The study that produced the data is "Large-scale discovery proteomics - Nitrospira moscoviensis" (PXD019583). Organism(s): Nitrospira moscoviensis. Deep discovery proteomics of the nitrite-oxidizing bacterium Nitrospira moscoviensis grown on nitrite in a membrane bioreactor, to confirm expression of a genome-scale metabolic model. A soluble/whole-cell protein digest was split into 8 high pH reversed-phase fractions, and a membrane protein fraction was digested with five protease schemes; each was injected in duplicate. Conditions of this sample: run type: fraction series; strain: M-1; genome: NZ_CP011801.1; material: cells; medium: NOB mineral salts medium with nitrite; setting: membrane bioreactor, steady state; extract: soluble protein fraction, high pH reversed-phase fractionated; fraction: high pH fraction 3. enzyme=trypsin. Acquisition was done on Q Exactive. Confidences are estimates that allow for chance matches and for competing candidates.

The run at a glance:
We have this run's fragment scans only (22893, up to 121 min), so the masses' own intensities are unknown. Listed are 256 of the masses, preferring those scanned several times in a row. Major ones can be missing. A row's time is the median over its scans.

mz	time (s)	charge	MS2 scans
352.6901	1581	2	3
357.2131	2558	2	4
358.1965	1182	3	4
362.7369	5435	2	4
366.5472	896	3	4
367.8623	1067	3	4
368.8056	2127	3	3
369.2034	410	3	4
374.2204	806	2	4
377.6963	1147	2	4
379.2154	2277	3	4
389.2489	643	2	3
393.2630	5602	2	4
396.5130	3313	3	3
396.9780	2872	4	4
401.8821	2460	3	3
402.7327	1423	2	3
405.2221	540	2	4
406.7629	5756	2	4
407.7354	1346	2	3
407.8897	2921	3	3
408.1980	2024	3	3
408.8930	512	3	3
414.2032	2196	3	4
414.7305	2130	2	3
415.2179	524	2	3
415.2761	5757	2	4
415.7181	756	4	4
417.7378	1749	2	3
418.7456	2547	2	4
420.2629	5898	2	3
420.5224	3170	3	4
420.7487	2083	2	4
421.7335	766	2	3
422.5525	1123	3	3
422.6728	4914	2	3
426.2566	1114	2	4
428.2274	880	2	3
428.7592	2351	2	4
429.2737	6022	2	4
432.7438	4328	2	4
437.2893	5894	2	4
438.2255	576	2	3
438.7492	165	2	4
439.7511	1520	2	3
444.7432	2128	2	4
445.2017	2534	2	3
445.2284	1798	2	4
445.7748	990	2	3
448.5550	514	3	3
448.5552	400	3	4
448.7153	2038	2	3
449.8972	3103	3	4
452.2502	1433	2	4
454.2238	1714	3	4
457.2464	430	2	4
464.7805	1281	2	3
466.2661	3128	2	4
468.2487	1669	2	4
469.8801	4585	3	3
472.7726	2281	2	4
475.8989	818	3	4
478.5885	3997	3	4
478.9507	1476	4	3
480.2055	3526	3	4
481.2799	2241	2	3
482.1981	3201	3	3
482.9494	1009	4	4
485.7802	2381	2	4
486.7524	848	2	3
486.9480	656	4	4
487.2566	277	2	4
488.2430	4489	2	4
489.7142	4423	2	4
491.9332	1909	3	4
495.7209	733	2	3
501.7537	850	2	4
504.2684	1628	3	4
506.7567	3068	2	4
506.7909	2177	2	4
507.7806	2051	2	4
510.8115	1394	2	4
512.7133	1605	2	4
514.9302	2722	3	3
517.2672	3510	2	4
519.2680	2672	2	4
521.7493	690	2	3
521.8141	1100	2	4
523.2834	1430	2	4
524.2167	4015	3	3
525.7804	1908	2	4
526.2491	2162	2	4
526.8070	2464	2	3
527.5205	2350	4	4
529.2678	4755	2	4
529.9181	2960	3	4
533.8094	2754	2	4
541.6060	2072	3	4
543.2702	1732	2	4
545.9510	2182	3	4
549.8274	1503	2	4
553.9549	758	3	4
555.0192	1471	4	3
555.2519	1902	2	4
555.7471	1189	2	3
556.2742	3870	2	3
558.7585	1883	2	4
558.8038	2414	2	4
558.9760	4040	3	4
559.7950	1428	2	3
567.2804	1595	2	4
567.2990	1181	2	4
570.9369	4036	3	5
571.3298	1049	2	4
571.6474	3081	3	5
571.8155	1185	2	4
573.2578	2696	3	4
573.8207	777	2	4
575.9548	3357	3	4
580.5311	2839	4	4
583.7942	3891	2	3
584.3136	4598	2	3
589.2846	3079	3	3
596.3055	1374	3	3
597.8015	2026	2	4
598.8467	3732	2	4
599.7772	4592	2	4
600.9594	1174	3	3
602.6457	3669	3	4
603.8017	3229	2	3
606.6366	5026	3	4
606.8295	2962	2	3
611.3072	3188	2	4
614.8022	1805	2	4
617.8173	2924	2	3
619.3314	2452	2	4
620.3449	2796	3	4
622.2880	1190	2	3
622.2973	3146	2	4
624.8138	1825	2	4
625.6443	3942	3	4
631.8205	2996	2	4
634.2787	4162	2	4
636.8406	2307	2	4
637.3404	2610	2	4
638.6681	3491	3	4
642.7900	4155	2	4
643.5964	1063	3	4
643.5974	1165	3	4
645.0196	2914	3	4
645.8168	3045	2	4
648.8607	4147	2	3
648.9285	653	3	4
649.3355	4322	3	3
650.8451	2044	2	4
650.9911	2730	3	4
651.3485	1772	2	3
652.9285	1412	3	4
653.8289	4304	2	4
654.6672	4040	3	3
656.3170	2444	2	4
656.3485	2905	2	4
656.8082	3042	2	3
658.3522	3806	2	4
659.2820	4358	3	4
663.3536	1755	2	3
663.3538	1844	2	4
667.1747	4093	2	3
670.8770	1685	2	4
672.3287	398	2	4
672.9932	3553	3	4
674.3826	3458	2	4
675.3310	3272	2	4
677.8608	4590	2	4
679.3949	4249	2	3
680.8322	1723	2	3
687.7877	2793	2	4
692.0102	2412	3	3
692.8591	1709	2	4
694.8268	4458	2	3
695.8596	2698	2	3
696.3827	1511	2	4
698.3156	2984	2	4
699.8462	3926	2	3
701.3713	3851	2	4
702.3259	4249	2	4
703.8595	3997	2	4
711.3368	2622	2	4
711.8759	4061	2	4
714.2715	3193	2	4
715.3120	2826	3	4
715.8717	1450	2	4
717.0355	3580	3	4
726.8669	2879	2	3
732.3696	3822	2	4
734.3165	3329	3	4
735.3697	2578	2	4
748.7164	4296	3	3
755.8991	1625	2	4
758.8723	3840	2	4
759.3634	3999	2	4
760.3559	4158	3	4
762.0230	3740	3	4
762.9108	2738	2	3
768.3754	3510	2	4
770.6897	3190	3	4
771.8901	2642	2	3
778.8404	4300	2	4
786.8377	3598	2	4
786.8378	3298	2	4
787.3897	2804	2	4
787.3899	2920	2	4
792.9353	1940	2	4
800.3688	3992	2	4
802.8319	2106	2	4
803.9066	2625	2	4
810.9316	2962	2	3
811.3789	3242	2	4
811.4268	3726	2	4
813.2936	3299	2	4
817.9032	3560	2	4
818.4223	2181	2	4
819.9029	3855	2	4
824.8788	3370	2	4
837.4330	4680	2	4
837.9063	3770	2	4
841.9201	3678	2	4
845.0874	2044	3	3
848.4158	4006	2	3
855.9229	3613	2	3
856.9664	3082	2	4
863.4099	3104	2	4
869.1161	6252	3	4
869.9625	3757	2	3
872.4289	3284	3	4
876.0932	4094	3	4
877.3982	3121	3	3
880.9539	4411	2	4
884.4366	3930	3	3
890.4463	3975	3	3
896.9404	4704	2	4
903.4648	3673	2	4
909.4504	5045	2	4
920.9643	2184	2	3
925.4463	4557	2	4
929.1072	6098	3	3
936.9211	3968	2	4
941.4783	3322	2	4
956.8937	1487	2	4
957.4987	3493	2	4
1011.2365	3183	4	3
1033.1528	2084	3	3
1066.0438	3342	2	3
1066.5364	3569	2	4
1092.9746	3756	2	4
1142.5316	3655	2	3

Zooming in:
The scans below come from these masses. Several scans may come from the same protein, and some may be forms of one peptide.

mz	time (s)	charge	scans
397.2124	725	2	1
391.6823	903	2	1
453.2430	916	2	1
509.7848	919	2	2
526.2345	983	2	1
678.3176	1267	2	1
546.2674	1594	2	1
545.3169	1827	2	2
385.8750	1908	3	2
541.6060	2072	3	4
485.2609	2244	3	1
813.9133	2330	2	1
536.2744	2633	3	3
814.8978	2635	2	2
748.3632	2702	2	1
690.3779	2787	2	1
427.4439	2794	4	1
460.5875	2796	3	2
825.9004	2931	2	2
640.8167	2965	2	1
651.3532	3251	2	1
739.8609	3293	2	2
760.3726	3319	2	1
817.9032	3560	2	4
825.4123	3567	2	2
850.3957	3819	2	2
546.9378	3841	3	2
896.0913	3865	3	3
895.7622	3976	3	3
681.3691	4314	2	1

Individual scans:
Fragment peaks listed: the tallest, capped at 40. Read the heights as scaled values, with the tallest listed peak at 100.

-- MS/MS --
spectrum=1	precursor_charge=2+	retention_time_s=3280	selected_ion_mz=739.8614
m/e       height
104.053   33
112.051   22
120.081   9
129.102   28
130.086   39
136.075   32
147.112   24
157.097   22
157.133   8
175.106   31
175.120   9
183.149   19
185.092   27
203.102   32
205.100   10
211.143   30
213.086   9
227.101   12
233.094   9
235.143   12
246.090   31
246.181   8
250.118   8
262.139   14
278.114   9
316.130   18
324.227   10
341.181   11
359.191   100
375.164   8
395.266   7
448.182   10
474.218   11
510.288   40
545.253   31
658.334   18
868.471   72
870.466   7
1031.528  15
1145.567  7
Putative peptide: TTMNYPIIADPDK, 99%
Protein: Peroxiredoxin (bcp3, A0A0K2GCR5)
Interpreted peaks: 359.191 y3, 868.471 y8, 510.288 PIIAD internal, 130.086 y1-NH3, 104.053 immonium M, 136.075 immonium Y, 203.102 b2, 545.253 y5, 246.090 MN internal, 175.106 a2, 211.143 PI internal, 129.102 y1-H2O, 185.092 b2-H2O, 147.112 y1, 183.149 PI-CO internal, 316.130 b3-H2O, 658.334 y6, 1031.528 y9, 262.139 y2, 341.181 y3-H2O, 474.218 y4, 324.227 PII internal, 448.182 b4, 205.100 TM-CO internal, 213.086 DP internal, 233.094 TM internal, 278.114 NY internal, 250.118 NY-CO internal, 375.164 NYP internal, 1145.567 y10, 395.266 PIIA internal

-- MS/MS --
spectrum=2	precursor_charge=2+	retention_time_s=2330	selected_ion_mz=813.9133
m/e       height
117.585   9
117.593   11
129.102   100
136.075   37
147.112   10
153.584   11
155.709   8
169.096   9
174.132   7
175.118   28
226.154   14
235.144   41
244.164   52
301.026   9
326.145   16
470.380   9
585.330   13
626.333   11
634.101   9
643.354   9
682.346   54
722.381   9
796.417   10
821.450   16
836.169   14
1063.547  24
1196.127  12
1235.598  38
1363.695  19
Putative peptide: YVKGDGGQVAELAYR via the M+1 peak, 90%
Protein: Glycogen operon protein GlgX-like protein (glgX, A0A0K2GH55)
Interpreted peaks: 682.346 y13^2, 235.144 a2, 1235.598 y12, 136.075 immonium Y, 175.118 y1, 1063.547 y10, 1363.695 y13, 821.450 y7, 722.381 y6

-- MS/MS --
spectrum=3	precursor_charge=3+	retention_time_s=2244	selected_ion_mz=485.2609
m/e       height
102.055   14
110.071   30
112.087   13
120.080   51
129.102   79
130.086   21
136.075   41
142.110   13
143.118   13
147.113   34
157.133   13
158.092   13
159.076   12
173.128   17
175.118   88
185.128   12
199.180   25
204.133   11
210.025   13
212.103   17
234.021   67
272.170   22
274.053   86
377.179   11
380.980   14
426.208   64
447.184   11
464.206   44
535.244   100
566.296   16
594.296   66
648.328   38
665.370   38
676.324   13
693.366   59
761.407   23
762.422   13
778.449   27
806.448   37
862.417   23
Putative peptide: RPGDPAVLIASSDR, 99%
Protein: UDP-glucose 4-epimerase (galE, A0A0K2GF41)
Interpreted peaks: 535.244 y5, 175.118 y1, 594.296 b6, 426.208 b4, 693.366 b7, 464.206 y4, 648.328 y6, 665.370 a7, 806.448 b8, 778.449 a8, 761.407 y7, 157.133 IA-CO internal, 112.087 immonium R-NH3, 158.092 y1-NH3, 185.128 IA internal, 159.076 AS internal, 377.179 y3, 447.184 y4-NH3

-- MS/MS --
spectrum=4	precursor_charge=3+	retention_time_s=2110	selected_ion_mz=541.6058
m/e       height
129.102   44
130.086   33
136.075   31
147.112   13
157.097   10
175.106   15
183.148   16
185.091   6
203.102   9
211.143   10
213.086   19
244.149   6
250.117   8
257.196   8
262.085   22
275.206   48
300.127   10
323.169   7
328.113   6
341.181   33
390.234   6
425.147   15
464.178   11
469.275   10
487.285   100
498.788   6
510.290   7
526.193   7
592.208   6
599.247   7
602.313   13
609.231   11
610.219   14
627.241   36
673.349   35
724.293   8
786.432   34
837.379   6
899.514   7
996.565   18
Putative peptide: TTM(+15.99)NYPIIADPDKK, 99%
Protein: Peroxiredoxin (bcp3, A0A0K2GCR5)
Interpreted peaks: 487.285 y4, 275.206 y2, 129.102 y1-H2O, 627.241 b5, 673.349 y6, 786.432 y7, 130.086 y1-NH3, 341.181 PDK internal, 136.075 immonium Y, 262.085 M(+15.99)N internal, 213.086 DP internal, 996.565 y9, 183.148 PI-CO internal, 175.106 a2, 425.147 M(+15.99)NY internal, 610.219 b5-NH3, 147.112 y1, 602.313 y5, 609.231 b5-H2O, 464.178 b4, 469.275 y4-H2O, 211.143 PI internal, 203.102 b2, 257.196 y2-H2O, 724.293 b6, 526.193 TM(+15.99)NY internal, 899.514 y8, 599.247 a5, 510.290 PIIAD internal, 244.149 y4^2, 498.788 y9^2, 328.113 DPD internal, 185.091 b2-H2O, 837.379 b7, 390.234 y3

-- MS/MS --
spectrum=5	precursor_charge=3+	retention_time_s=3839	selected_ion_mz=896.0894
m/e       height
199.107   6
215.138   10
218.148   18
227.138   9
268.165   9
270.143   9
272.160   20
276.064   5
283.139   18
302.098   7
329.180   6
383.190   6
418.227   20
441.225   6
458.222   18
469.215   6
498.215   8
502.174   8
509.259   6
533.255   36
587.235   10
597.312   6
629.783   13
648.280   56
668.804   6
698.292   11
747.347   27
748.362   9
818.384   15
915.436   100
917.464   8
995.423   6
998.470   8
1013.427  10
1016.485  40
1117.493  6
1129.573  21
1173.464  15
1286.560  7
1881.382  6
Putative peptide: VATPANWKDGEDC(+57.02)IITPAVN(+0.98)DAEAK, 90%
Protein: Peroxiredoxin (bcp3, A0A0K2GCR5)
Interpreted peaks: 915.436 y9, 648.280 y6, 1016.485 y10, 533.255 y5, 747.347 y7, 1129.573 y11, 272.160 b3, 418.227 y4, 458.222 y9^2, 283.139 PAN internal, 218.148 y2, 818.384 y8, 215.138 IT internal, 270.143 ATP internal, 268.165 PAV internal, 998.470 y10-H2O, 498.215 PAVN(+0.98)D internal, 302.098 DGE internal, 199.107 TP internal, 329.180 y3-H2O, 469.215 PANW internal, 597.312 PANWK internal, 383.190 PAVN(+0.98) internal, 276.064 DC(+57.02) internal

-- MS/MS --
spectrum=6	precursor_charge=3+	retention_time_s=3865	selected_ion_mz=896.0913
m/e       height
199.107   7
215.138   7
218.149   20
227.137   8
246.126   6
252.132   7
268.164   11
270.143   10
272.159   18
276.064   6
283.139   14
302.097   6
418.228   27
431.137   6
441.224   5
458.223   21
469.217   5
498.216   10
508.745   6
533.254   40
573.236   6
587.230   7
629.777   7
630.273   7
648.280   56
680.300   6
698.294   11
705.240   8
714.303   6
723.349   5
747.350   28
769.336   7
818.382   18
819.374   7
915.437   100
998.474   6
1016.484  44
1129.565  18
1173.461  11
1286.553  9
The same precursor as scan 5 and at about the same time. The peaks in common include scan 5's y5, y6, y7, y8, y9, y9^2, y10 and y11.
Putative peptide: VATPANWKDGEDC(+57.02)IITPAVN(+0.98)DAEAK, 90%
Protein: Peroxiredoxin (bcp3, A0A0K2GCR5)
Interpreted peaks: 915.437 y9, 648.280 y6, 1016.484 y10, 533.254 y5, 747.350 y7, 418.228 y4, 458.223 y9^2, 218.149 y2, 818.382 y8, 1129.565 y11, 272.159 b3, 283.139 PAN internal, 268.164 PAV internal, 270.143 ATP internal, 498.216 PAVN(+0.98)D internal, 630.273 y6-H2O, 199.107 TP internal, 252.132 ATP-H2O internal, 215.138 IT internal, 431.137 N(+0.98)DAE internal, 508.745 y10^2, 276.064 DC(+57.02) internal, 302.097 DGE internal, 998.474 y10-H2O, 723.349 b7-NH3, 469.217 PANW internal

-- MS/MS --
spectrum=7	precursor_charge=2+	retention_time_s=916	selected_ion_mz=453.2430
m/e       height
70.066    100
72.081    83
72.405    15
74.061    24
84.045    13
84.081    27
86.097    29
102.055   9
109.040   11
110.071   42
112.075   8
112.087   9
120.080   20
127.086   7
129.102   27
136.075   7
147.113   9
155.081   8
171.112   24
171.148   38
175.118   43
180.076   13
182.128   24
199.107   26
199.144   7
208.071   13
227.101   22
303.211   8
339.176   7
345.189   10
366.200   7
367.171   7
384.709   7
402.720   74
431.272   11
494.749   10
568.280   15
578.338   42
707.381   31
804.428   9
Putative peptide: TPEFQKR, 99%
Protein: Peroxiredoxin (bcp3, A0A0K2GCR5)
Interpreted peaks: 70.066 immonium P, 402.720 y6^2, 175.118 y1, 578.338 y4, 707.381 y5, 84.081 immonium K-NH3, 199.107 b2, 171.112 a2, 74.061 a1, 227.101 PE internal, 120.080 immonium F, 84.045 immonium E-H2O, 431.272 y3, 345.189 y5-H2O^2, 102.055 immonium E, 804.428 y6, 112.087 immonium R-NH3, 303.211 y2

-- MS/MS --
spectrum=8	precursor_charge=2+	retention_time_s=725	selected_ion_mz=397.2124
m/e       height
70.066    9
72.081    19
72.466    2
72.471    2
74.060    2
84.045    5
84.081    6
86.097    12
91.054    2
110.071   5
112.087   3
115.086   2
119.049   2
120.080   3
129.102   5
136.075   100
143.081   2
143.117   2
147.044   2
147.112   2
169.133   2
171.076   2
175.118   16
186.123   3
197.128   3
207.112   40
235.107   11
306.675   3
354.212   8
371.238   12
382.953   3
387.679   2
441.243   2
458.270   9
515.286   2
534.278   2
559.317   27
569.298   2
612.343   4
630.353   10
Putative peptide: YATSPVR, 99%
Protein: Glycogen operon protein GlgX-like protein (glgX, A0A0K2GH55)
Interpreted peaks: 136.075 immonium Y, 207.112 a2, 559.317 y5, 72.081 immonium V, 175.118 y1, 371.238 y3, 235.107 b2, 630.353 y6, 70.066 immonium P, 458.270 y4, 354.212 y3-NH3, 612.343 y6-H2O, 306.675 y6-H2O^2, 197.128 PV internal, 112.087 immonium R-NH3, 74.060 immonium T, 169.133 PV-CO internal, 441.243 y4-NH3

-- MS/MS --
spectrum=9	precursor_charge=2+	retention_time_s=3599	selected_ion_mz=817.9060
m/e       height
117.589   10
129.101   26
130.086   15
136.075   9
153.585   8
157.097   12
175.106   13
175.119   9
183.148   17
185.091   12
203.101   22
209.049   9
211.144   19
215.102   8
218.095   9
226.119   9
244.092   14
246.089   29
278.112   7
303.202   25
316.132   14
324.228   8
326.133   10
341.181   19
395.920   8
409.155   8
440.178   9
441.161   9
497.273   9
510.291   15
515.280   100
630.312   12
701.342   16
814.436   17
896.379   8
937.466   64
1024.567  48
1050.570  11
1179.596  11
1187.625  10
Against scan 1, the neutral mass is about 156.09 Da heavier. Recurring here: that scan's b2. Shifted by that mass: that scan's y1 to 303.202 (y2 here), y3 to 515.280 (y4 here), y4 to 630.312 (y5 here), y5 to 701.342 (y6 here), y6 to 814.436 (y7 here).
Putative peptide: TTMNYPIIADPDK(+27.99)K, 85%; or something unlisted, 15%
Protein: Peroxiredoxin (bcp3, A0A0K2GCR5)
Interpreted peaks: 515.280 y4, 1024.567 y9, 246.089 MN internal, 129.101 y1-H2O, 303.202 y2, 203.101 b2, 211.144 PI internal, 814.436 y7, 183.148 PI-CO internal, 701.342 y6, 510.291 PIIAD internal, 130.086 y1-NH3, 316.132 b3-H2O, 175.106 a2, 185.091 b2-H2O, 630.312 y5, 1187.625 y10, 497.273 y4-H2O, 136.075 immonium Y, 218.095 MN-CO internal, 324.228 PII internal, 409.155 MNY internal, 278.112 NY internal

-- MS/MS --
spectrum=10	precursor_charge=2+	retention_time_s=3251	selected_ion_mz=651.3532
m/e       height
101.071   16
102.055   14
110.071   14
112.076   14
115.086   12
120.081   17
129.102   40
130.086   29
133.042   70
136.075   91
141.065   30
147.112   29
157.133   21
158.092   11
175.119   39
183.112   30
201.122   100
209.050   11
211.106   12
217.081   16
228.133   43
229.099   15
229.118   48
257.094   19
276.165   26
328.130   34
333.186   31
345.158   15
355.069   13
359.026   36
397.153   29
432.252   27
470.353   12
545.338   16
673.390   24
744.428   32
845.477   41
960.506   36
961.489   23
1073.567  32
Putative peptide: EVIDTAQLVTGR, 99%
Protein: UDP-glucose 4-epimerase (galE, A0A0K2GF41)
Interpreted peaks: 201.122 a2, 229.118 b2, 845.477 y8, 175.119 y1, 960.506 y9, 744.428 y7, 333.186 y3, 432.252 y4, 673.390 y6, 545.338 y5, 101.071 immonium Q, 102.055 a1, 211.106 b2-H2O, 158.092 y1-NH3

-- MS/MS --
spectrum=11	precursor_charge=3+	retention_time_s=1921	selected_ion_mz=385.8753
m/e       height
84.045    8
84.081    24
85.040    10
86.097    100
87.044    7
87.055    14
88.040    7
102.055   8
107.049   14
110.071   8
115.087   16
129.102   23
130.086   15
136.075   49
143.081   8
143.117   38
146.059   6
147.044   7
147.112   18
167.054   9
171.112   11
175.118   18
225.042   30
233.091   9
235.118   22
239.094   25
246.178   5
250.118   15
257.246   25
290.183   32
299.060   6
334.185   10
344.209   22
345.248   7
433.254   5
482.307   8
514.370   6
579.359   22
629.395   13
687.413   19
Putative peptide: NYEGLPHVVK, 99%
Protein: SGNH hydrolase-type esterase domain-containing protein (NITMOv2_0347, A0A0K2G773)
Interpreted peaks: 86.097 immonium L/I, 136.075 immonium Y, 143.117 GL-CO internal, 290.183 y5^2, 84.081 immonium K-NH3, 129.102 y1-H2O, 235.118 PH internal, 579.359 y5, 147.112 y1, 130.086 y1-NH3, 250.118 a2, 87.055 a1, 171.112 GL internal, 334.185 PHV internal, 84.045 immonium E-H2O, 102.055 immonium E, 110.071 immonium H, 482.307 y4, 345.248 y3, 246.178 y2, 433.254 PHVV internal

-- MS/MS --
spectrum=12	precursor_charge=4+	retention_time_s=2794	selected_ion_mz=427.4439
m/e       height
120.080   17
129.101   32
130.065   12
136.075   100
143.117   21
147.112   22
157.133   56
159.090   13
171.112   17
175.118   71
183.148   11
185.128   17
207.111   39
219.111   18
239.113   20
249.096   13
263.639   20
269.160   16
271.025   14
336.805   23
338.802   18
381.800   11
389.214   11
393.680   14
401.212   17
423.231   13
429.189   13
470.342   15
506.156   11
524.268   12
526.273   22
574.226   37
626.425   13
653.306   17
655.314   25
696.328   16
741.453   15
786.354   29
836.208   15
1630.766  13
Putative peptide: HTYDGLAYMEHVDR, 99%
Protein: Fibronectin type-III domain-containing protein (NITMOv2_3374, A0A0K2GFN6)
Interpreted peaks: 136.075 immonium Y, 175.118 y1, 157.133 LA-CO internal, 574.226 b5, 786.354 y6, 655.314 y5, 526.273 y4, 143.117 GL-CO internal, 239.113 b2, 263.639 y4^2, 219.111 y5^3, 653.306 y11^2, 171.112 GL internal, 185.128 LA internal, 393.680 y6^2, 389.214 y3

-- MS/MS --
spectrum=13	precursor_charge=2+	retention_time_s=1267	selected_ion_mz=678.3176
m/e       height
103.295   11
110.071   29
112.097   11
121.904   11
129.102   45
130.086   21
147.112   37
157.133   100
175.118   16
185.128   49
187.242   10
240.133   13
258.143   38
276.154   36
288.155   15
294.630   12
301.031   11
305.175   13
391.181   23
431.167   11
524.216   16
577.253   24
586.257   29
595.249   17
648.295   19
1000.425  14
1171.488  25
Putative peptide: LAGGGGASHAWDEK, 90%
Protein: SGNH hydrolase-type esterase domain-containing protein (NITMOv2_0347, A0A0K2G773)
Interpreted peaks: 157.133 a2, 185.128 b2, 129.102 y1-H2O, 258.143 y2-H2O, 147.112 y1, 276.154 y2, 110.071 immonium H, 586.257 y12^2, 577.253 y4, 391.181 y3, 130.086 y1-NH3, 648.295 y5

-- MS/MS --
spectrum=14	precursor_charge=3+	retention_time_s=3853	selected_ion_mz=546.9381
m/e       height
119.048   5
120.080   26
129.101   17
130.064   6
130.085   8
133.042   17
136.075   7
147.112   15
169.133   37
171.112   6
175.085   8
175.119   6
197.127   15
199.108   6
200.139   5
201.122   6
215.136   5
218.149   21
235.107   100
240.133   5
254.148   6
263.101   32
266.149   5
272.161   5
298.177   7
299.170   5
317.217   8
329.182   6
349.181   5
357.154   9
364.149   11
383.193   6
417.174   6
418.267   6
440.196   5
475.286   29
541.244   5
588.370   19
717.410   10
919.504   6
Putative peptide: DFTPVC(+57.02)TTELGTVAK, 99%
Protein: Peroxiredoxin (bcp3, A0A0K2GCR5)
Interpreted peaks: 235.107 a2, 169.133 PV-CO internal, 263.101 b2, 475.286 y5, 120.080 immonium F, 218.149 y2, 588.370 y6, 129.101 y1-H2O, 133.042 immonium C(cam), 147.112 y1, 197.127 PV internal, 364.149 b3, 717.410 y7, 130.085 y1-NH3, 317.217 y3, 298.177 TPV internal, 919.504 y9, 171.112 LG internal, 199.108 TP internal, 329.182 GTVA internal, 201.122 y2-NH3, 418.267 y4, 254.148 LGT-H2O internal, 272.161 LGT internal, 200.139 y2-H2O

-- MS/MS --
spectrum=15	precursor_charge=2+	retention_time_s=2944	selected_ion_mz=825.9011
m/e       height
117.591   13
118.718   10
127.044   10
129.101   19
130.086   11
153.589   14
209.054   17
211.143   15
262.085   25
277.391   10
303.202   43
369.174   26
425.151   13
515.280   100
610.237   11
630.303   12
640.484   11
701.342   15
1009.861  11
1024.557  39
Putative peptide: TTM(+15.99)NYPIIADPDK(+27.99)K, 40%; or something unlisted, 60%
Protein: Peroxiredoxin (bcp3, A0A0K2GCR5), if the peptide is right
Interpreted peaks: 515.280 y4, 303.202 y2, 1024.557 y9, 369.174 PDK(+27.99) internal, 262.085 M(+15.99)N internal, 129.101 y1-H2O, 701.342 y6, 211.143 PI internal, 630.303 y5, 130.086 y1-NH3

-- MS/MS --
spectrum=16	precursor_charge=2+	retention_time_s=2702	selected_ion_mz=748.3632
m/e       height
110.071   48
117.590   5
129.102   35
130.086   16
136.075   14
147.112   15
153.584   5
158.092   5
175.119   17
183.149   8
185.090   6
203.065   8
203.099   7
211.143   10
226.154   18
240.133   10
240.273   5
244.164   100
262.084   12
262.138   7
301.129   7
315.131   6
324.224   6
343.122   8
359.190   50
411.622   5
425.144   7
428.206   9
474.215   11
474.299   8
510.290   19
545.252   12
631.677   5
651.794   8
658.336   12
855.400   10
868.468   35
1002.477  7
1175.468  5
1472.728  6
Putative peptide: TTM(+15.99)NYPIIADPDK via the M+1 peak, 90%
Protein: Peroxiredoxin (bcp3, A0A0K2GCR5)
Interpreted peaks: 359.190 y3, 129.102 y1-H2O, 868.468 y8, 510.290 PIIAD internal, 130.086 y1-NH3, 147.112 y1, 136.075 immonium Y, 545.252 y5, 658.336 y6, 474.215 y4, 425.144 M(+15.99)NY internal, 262.138 y2, 203.099 b2, 324.224 PII internal, 185.090 b2-H2O

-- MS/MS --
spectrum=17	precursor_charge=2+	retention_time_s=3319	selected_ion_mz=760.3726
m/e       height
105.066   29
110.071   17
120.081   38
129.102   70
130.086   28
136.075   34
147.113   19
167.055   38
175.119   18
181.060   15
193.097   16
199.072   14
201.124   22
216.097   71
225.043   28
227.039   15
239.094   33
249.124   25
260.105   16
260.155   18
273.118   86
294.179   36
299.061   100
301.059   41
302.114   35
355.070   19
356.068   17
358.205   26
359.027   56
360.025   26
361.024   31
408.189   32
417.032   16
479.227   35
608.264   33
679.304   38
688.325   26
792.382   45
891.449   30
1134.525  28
Putative peptide: SQGINEVLAEAC(+57.02)TK, 99%
Protein: Octaprenyl-diphosphate synthase (ispB, A0A0K2GGN4)
Interpreted peaks: 273.118 b3, 216.097 b2, 129.102 y1-H2O, 792.382 y7, 679.304 y6, 479.227 y4, 608.264 y5, 408.189 y3, 891.449 y8, 130.086 y1-NH3, 1134.525 y10, 147.113 y1, 199.072 b2-NH3

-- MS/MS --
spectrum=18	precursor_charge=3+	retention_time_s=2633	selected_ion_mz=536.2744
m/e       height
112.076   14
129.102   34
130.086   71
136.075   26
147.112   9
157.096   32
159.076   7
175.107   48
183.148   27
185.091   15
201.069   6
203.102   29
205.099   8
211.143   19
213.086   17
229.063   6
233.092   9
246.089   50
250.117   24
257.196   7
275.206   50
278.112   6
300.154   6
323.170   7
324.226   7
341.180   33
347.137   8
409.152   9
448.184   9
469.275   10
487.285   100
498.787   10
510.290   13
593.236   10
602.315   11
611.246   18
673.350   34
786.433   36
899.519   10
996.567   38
Against scan 4, this peptide measures about 15.99 Da lighter. Shared peaks include that scan's y2, y4, y5, y6, y7, y8, y9 and y9^2. Moved by the same mass: that scan's b4 to 448.184, b5 to 611.246.
Putative peptide: TTMNYPIIADPDKK, 99%
Protein: Peroxiredoxin (bcp3, A0A0K2GCR5)
Interpreted peaks: 487.285 y4, 130.086 y1-NH3, 275.206 y2, 246.089 MN internal, 175.107 a2, 996.567 y9, 786.433 y7, 129.102 y1-H2O, 673.350 y6, 341.180 PDK internal, 203.102 b2, 183.148 PI-CO internal, 136.075 immonium Y, 250.117 NY-CO internal, 211.143 PI internal, 611.246 b5, 213.086 DP internal, 185.091 b2-H2O, 510.290 PIIAD internal, 602.315 y5, 469.275 y4-H2O, 498.787 y9^2, 593.236 b5-H2O, 899.519 y8, 233.092 TM internal, 409.152 MNY internal, 147.112 y1, 448.184 b4, 347.137 TMN internal, 205.099 TM-CO internal, 257.196 y2-H2O, 324.226 PII internal, 278.112 NY internal, 300.154 IAD internal

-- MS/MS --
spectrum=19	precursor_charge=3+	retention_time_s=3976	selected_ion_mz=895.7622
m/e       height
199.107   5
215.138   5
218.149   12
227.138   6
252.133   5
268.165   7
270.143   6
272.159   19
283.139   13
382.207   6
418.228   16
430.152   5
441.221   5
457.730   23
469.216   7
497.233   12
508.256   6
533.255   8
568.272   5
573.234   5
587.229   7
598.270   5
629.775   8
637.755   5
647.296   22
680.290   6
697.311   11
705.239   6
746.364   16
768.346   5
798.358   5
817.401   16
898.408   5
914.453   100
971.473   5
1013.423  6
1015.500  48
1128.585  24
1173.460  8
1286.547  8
Against scan 5, this peptide measures about 0.98 Da lighter. Shared peaks include that scan's b3, y2, y4 and y5. Shifted by that mass, divided by the ion's charge: that scan's y6 to 647.296, y7 to 746.364, y8 to 817.401, y9 to 914.453, y9^2 to 457.730.
Putative peptide: VATPANWKDGEDC(+57.02)IITPAVNDAEAK, 90%
Protein: Peroxiredoxin (bcp3, A0A0K2GCR5)
Interpreted peaks: 914.453 y9, 1015.500 y10, 1128.585 y11, 457.730 y9^2, 647.296 y6, 272.159 b3, 746.364 y7, 418.228 y4, 817.401 y8, 283.139 PAN internal, 218.149 y2, 497.233 PAVND internal, 533.255 y5, 469.216 PANW internal, 268.165 PAV internal, 382.207 PAVN internal, 508.256 y10^2, 270.143 ATP internal, 252.133 ATP-H2O internal, 215.138 IT internal, 568.272 PAVNDA internal, 430.152 NDAE internal, 199.107 TP internal

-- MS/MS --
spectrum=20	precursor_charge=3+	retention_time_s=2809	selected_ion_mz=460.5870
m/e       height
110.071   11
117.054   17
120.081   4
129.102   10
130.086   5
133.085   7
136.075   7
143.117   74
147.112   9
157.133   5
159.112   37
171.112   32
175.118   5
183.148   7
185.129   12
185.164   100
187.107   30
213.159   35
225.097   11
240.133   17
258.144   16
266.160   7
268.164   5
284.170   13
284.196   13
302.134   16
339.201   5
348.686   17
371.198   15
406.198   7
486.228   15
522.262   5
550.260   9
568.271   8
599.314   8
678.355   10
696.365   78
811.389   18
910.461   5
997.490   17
Putative peptide: VIAVSVDPLDSHK, 99%
Protein: Peroxiredoxin (bcp3, A0A0K2GCR5)
Interpreted peaks: 185.164 a2, 696.365 y6, 143.117 AV-CO internal, 159.112 VS-CO internal, 213.159 b2, 171.112 AV internal, 187.107 VS internal, 811.389 y7, 997.490 y9, 348.686 y6^2, 240.133 AVS-H2O internal, 302.134 SVD internal, 258.144 AVS internal, 371.198 y3, 486.228 y4, 284.196 b3, 284.170 y2, 185.129 IA internal, 110.071 immonium H, 225.097 SH internal, 678.355 y6-H2O, 129.102 y1-H2O, 147.112 y1, 550.260 PLDSH internal, 599.314 y5, 266.160 y2-H2O, 406.198 y7^2, 910.461 y8, 130.086 y1-NH3, 157.133 IA-CO internal

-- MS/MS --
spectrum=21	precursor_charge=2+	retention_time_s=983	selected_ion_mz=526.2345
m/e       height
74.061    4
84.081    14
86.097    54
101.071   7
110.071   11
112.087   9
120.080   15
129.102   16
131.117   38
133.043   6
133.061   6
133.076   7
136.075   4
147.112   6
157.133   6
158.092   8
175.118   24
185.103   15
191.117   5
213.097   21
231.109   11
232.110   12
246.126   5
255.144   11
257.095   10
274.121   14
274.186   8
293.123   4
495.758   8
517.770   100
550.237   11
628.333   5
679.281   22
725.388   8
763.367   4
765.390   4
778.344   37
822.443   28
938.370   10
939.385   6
Putative peptide: LC(+57.02)VEC(+57.02)QSR, 99%
Protein: DnaK suppressor protein (Modular protein) (dksA, A0A0K2G9N8)
Interpreted peaks: 86.097 immonium L/I, 778.344 y6, 175.118 y1, 679.281 y5, 274.121 b2, 550.237 y4, 938.370 y7, 112.087 immonium R-NH3, 158.092 y1-NH3, 101.071 immonium Q, 133.043 immonium C(cam), 246.126 a2

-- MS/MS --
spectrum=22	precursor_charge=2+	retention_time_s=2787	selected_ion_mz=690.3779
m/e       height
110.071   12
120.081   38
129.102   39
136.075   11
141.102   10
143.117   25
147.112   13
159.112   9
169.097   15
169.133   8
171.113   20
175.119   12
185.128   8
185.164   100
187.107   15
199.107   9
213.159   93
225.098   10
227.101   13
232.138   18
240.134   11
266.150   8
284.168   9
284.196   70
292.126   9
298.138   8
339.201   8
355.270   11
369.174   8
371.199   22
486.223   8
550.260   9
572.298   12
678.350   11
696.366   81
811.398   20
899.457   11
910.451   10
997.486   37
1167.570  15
Same neutral mass as scan 20, in a different charge state and at about the same time. Recurring here: that scan's y1, y2, y3, y4, y6, y7, y8 and y9.
Putative peptide: VIAVSVDPLDSHK, 99%
Protein: Peroxiredoxin (bcp3, A0A0K2GCR5)
Interpreted peaks: 185.164 a2, 213.159 b2, 696.366 y6, 284.196 b3, 129.102 y1-H2O, 997.486 y9, 143.117 AV-CO internal, 371.199 y3, 171.113 AV internal, 811.398 y7, 187.107 VS internal, 169.097 VS-H2O internal, 1167.570 y11, 147.112 y1, 110.071 immonium H, 678.350 y6-H2O, 225.098 SH internal, 910.451 y8, 550.260 PLDSH internal, 159.112 VS-CO internal, 284.168 y2, 486.223 y4, 185.128 IA internal

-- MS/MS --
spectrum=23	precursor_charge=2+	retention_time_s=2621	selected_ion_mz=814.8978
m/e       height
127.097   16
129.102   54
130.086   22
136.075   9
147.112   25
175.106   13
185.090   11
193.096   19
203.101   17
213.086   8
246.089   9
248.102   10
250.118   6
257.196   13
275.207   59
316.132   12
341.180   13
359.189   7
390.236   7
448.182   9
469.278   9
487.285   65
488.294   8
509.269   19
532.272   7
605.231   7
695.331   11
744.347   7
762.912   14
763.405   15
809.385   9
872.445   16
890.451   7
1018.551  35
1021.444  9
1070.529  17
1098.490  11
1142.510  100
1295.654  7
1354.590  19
Relative to scan 18, this peptide measures about 21.98 Da heavier. The peaks in common include scan 18's b2, b4, y1, y2 and y4. Moved by the same mass: scan 18's y6 to 695.331, y9 to 1018.551.
Putative peptide: TTMNYPIIADPDKK, carrying a sodium ion in place of a proton (+21.982 Da) at an undetermined site, 90%
Protein: Peroxiredoxin (bcp3, A0A0K2GCR5)
Interpreted peaks: 1142.510 b10, 487.285 y4, 275.207 y2, 129.102 y1-H2O, 1018.551 y9, 147.112 y1, 130.086 y1-NH3, 1354.590 b12, 203.101 b2, 175.106 a2, 341.180 PDK internal, 257.196 y2-H2O, 316.132 b3-H2O, 185.090 b2-H2O, 695.331 y6, 448.182 b4, 469.278 y4-H2O, 246.089 MN internal, 136.075 immonium Y, 213.086 PD internal, 1295.654 y11, 390.236 y3, 532.272 PIIAD(+21.98) internal

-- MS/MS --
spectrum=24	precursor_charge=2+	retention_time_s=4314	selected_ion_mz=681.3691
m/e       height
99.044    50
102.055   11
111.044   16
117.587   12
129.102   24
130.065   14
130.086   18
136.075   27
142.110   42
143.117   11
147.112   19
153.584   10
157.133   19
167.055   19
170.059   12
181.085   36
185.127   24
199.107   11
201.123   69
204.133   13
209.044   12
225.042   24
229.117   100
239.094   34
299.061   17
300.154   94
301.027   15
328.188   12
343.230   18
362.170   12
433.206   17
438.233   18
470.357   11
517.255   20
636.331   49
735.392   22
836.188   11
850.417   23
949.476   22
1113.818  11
Putative peptide: DLALVDVPTYAGK, 99%
Protein: Anthranilate phosphoribosyltransferase (trpD, A0A0K2G7C8)
Interpreted peaks: 229.117 b2, 300.154 b3, 201.123 a2, 636.331 y6, 136.075 immonium Y, 129.102 y1-H2O, 185.127 LA internal, 147.112 y1, 157.133 LA-CO internal, 438.233 y4, 130.086 y1-NH3, 433.206 PTYA internal, 204.133 y2, 362.170 PTY internal, 328.188 LVD internal, 199.107 PT internal

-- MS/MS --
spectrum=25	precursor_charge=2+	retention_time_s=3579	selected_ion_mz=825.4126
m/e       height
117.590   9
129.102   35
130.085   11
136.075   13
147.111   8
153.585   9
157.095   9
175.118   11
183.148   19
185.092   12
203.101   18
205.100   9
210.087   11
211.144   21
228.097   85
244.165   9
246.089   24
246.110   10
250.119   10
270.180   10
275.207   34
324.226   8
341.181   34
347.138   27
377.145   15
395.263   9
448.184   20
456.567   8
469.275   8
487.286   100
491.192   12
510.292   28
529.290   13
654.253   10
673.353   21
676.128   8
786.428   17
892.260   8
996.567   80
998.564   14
Compared with scan 18, this peptide measures about 43.01 Da heavier. Shared peaks include that scan's y1, y2, y4, y6, y7 and y9. Shifted by that mass: that scan's b2 to 246.110, b4 to 491.192, b5 to 654.253.
Putative peptide: (+43.01)-TTMNYPIIADPDKK, 90%
Protein: Peroxiredoxin (bcp3, A0A0K2GCR5)
Interpreted peaks: 487.286 y4, 228.097 b2-H2O, 996.567 y9, 129.102 y1-H2O, 275.207 y2, 341.181 PDK internal, 510.292 PIIAD internal, 347.138 TMN internal, 246.089 MN internal, 211.144 PI internal, 673.353 y6, 183.148 PI-CO internal, 786.428 y7, 377.145 b3, 136.075 immonium Y, 491.192 b4, 130.085 y1-NH3, 246.110 b2, 654.253 b5, 395.263 PIIA internal, 147.111 y1, 469.275 y4-H2O, 324.226 PII internal

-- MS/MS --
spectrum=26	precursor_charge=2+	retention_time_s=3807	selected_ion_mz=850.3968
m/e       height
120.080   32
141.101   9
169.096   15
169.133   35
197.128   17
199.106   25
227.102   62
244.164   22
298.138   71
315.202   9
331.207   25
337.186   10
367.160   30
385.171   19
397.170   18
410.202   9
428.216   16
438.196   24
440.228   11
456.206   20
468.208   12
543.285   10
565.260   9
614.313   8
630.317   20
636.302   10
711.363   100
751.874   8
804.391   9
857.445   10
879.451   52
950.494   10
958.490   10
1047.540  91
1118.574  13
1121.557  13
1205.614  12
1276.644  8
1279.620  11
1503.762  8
Putative peptide: DGFTGTYTNISPDGVR, 90%
Protein: SGNH hydrolase-type esterase domain-containing protein (NITMOv2_0347, A0A0K2G773)
Interpreted peaks: 120.080 immonium F, 331.207 y3, 630.317 y6, 1121.557 y10, 1279.620 y12, 543.285 y5, 958.490 y9, 857.445 y8

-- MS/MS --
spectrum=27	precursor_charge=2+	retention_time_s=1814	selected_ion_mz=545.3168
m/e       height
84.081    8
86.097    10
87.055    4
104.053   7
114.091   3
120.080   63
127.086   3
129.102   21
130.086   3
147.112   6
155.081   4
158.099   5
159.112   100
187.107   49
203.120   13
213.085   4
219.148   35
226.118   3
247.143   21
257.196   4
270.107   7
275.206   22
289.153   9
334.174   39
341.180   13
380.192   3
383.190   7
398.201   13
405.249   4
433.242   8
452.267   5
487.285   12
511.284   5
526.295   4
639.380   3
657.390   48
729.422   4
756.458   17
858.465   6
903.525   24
Putative peptide: SVFVIGPDKK, 99%
Protein: Peroxiredoxin (bcp3, A0A0K2GCR5)
Interpreted peaks: 159.112 a2, 120.080 immonium F, 187.107 b2, 657.390 y6, 334.174 b3, 219.148 VF-CO internal, 903.525 y8, 275.206 y2, 129.102 y1-H2O, 247.143 VF internal, 756.458 y7, 398.201 GPDK internal, 341.180 PDK internal, 487.285 y4, 86.097 immonium L/I, 84.081 immonium K-NH3, 433.242 b4, 270.107 GPD internal, 383.190 IGPD internal, 147.112 y1, 452.267 y8^2, 213.085 PD internal, 257.196 y2-H2O, 526.295 y5-H2O, 155.081 GP internal, 405.249 a4, 130.086 y1-NH3, 639.380 y6-H2O, 127.086 GP-CO internal

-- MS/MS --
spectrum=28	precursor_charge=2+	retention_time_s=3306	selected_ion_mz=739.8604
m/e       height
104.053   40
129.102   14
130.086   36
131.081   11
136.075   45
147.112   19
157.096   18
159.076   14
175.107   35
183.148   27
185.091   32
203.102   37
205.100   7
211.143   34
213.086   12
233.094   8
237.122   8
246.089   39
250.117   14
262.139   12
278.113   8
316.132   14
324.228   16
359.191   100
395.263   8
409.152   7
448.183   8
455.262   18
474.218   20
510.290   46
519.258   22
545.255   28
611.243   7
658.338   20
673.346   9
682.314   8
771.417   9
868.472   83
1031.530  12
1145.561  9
The same precursor as scan 1 and at about the same time. Shared peaks include scan 1's y1, y2, y3, y4, y5, y6, y8 and y9.
Putative peptide: TTMNYPIIADPDK, 99%
Protein: Peroxiredoxin (bcp3, A0A0K2GCR5)
Interpreted peaks: 359.191 y3, 868.472 y8, 510.290 PIIAD internal, 136.075 immonium Y, 104.053 immonium M, 246.089 MN internal, 203.102 b2, 130.086 y1-NH3, 175.107 a2, 211.143 PI internal, 185.091 b2-H2O, 545.255 y5, 183.148 PI-CO internal, 658.338 y6, 474.218 y4, 147.112 y1, 324.228 PII internal, 129.102 y1-H2O, 250.117 NY-CO internal, 316.132 b3-H2O, 1031.530 y9, 262.139 y2, 213.086 DP internal, 771.417 y7, 448.183 b4, 233.094 TM internal, 395.263 PIIA internal, 278.113 NY internal, 409.152 MNY internal, 205.100 TM-CO internal, 611.243 b5

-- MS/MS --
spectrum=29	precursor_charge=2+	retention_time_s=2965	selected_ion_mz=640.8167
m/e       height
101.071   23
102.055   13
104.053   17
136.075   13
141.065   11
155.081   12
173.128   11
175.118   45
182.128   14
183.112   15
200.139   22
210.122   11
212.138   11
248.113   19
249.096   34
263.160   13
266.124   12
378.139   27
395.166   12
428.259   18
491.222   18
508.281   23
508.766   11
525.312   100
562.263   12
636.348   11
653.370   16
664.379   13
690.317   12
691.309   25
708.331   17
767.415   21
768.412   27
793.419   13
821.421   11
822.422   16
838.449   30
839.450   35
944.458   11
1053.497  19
Putative peptide: QVMEEAALAYR, 90%
Protein: Putative nickel insertion protein (NITMOv2_0483, A0A0K2G7U4)
Interpreted peaks: 175.118 y1, 101.071 a1, 200.139 a2, 1053.497 y9, 104.053 immonium M, 136.075 immonium Y, 102.055 immonium E, 664.379 y6, 793.419 y7, 210.122 b2-H2O
Likely co-fragmented peptide: QHELAELGTVANQPGPVR, 3+, precursor 639.34. Ions: 266.124 b2, 395.166 b3, 428.259 y4, 525.312 y5, 653.370 y6, 708.331 b6, 767.415 y7, 821.421 b7, 838.449 y8

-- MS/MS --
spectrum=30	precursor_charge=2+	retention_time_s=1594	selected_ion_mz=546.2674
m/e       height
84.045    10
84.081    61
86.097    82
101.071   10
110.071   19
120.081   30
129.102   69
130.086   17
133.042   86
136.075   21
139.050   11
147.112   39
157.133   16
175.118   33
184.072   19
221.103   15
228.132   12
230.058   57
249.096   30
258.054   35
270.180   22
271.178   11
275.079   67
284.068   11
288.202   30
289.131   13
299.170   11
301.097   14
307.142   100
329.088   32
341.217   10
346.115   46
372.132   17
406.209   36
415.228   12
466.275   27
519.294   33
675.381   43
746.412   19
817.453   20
Putative peptide: C(+57.02)NAAGVLVC(+57.02)K, 99%
Protein: Fibronectin type-III domain-containing protein (NITMOv2_3374, A0A0K2GFN6)
Interpreted peaks: 307.142 y2, 133.042 a1, 86.097 immonium L/I, 129.102 y1-H2O, 275.079 b2, 84.081 immonium K-NH3, 346.115 b3, 675.381 y6, 147.112 y1, 406.209 y3, 258.054 b2-NH3, 519.294 y4, 329.088 b3-NH3, 270.180 GVL internal, 817.453 y8, 746.412 y7, 130.086 y1-NH3, 289.131 y2-H2O, 228.132 AGV internal, 299.170 AAGV internal, 341.217 AGVL internal

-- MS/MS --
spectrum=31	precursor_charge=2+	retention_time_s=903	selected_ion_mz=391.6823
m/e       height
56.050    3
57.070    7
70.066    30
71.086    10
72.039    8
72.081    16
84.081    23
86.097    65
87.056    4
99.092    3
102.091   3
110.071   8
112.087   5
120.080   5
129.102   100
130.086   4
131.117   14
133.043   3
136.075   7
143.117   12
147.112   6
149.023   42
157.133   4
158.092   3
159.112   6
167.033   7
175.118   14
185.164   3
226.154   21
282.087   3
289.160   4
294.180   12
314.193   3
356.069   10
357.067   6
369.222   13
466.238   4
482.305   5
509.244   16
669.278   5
Putative peptide: LC(+57.02)GYGGR, 98%
Protein: Octaprenyl-diphosphate synthase (ispB, A0A0K2GGN4)
Interpreted peaks: 86.097 immonium L/I, 509.244 y5, 175.118 y1, 136.075 immonium Y, 669.278 y6, 112.087 immonium R-NH3, 289.160 y3, 133.043 immonium C(cam), 158.092 y1-NH3

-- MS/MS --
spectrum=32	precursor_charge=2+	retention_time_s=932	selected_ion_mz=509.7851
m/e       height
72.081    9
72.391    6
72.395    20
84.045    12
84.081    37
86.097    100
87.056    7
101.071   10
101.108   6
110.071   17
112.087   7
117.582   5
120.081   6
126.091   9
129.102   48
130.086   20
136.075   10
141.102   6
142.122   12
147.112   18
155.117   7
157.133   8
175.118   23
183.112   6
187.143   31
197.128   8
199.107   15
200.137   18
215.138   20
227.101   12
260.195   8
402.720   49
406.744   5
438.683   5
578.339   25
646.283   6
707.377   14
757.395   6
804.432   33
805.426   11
Against scan 7, this peptide measures about 113.08 Da heavier. Recurring here: that scan's y1, y4, y5, y6 and y6^2.
Putative peptide: ITPEFQKR, 98%
Protein: Peroxiredoxin (bcp3, A0A0K2GCR5)
Interpreted peaks: 86.097 immonium L/I, 402.720 y6^2, 84.081 immonium K-NH3, 804.432 y6, 187.143 a2, 578.339 y4, 175.118 y1, 215.138 b2, 199.107 TP internal, 707.377 y5, 227.101 PE internal, 84.045 immonium E-H2O, 101.071 immonium Q, 197.128 b2-H2O, 112.087 immonium R-NH3, 101.108 immonium K, 120.081 immonium F

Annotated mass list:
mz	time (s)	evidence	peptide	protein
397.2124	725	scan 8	YATSPVR	glgX
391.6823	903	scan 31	LC(+57.02)GYGGR	ispB
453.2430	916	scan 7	TPEFQKR	bcp3
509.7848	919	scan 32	ITPEFQKR	bcp3
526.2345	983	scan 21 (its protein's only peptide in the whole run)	LC(+57.02)VEC(+57.02)QSR	dksA (rests on one peptide)
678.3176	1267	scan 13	LAGGGGASHAWDEK	SGNH hydrolase-type esterase domain-containing protein (A0A0K2G773)
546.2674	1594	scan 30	C(+57.02)NAAGVLVC(+57.02)K	Fibronectin type-III domain-containing protein (A0A0K2GFN6)
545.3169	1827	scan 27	SVFVIGPDKK	bcp3
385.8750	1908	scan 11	NYEGLPHVVK	SGNH hydrolase-type esterase domain-containing protein (A0A0K2G773)
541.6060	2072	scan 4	TTM(+15.99)NYPIIADPDKK	bcp3
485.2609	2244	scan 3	RPGDPAVLIASSDR	galE
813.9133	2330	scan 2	YVKGDGGQVAELAYR via the M+1 peak	glgX
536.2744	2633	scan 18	TTMNYPIIADPDKK	bcp3
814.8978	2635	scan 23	TTMNYPIIADPDKK and a sodium ion in place of a proton (+21.982 Da), position not fixed by the fragments	bcp3
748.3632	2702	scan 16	TTM(+15.99)NYPIIADPDK via the M+1 peak	bcp3
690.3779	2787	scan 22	VIAVSVDPLDSHK	bcp3
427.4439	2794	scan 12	HTYDGLAYMEHVDR	Fibronectin type-III domain-containing protein (A0A0K2GFN6)
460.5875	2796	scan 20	VIAVSVDPLDSHK	bcp3
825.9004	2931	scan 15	TTM(+15.99)NYPIIADPDK(+27.99)K (only a guess)	bcp3, if the peptide is right
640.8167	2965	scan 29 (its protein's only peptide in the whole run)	QVMEEAALAYR	Putative nickel insertion protein (A0A0K2G7U4) (rests on one peptide)
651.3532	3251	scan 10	EVIDTAQLVTGR	galE
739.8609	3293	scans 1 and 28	TTMNYPIIADPDK	bcp3
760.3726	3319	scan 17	SQGINEVLAEAC(+57.02)TK	ispB
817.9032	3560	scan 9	TTMNYPIIADPDK(+27.99)K	bcp3
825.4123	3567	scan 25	(+43.01)-TTMNYPIIADPDKK	bcp3
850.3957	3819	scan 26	DGFTGTYTNISPDGVR	SGNH hydrolase-type esterase domain-containing protein (A0A0K2G773)
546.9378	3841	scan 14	DFTPVC(+57.02)TTELGTVAK	bcp3
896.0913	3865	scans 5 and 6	VATPANWKDGEDC(+57.02)IITPAVN(+0.98)DAEAK	bcp3
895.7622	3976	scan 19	VATPANWKDGEDC(+57.02)IITPAVNDAEAK	bcp3
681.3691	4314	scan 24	DLALVDVPTYAGK	trpD

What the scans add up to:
- Scans 1, 4, 5, 6, 7, 9, 14, 16, 18, 19, 20, 22, 23, 25, 27, 28 and 32: 8 peptides of Peroxiredoxin (bcp3, A0A0K2GCR5). These scans cover residues 40-62, 66-78, 90-103, 123-132 and 165-189 of its 211 residues. Scan 15 may belong here too.
- Scans 2 and 8: 2 peptides of Glycogen operon protein GlgX-like protein (glgX, A0A0K2GH55). These scans cover residues 247-253 and 422-436 of its 715 residues.
- Scans 3 and 10: 2 peptides of UDP-glucose 4-epimerase (galE, A0A0K2GF41). These scans cover residues 260-271 and 281-294 of its 328 residues.
- Scans 11, 13 and 26: 3 peptides of SGNH hydrolase-type esterase domain-containing protein (NITMOv2_0347, A0A0K2G773). These scans cover residues 91-106, 242-255 and 381-390 of its 397 residues.
- Scans 12 and 30: 2 peptides of Fibronectin type-III domain-containing protein (NITMOv2_3374, A0A0K2GFN6). These scans cover residues 136-149 and 483-492 of its 779 residues.
- Scans 17 and 31: 2 peptides of Octaprenyl-diphosphate synthase (ispB, A0A0K2GGN4). These scans cover residues 68-74 and 138-151 of its 334 residues.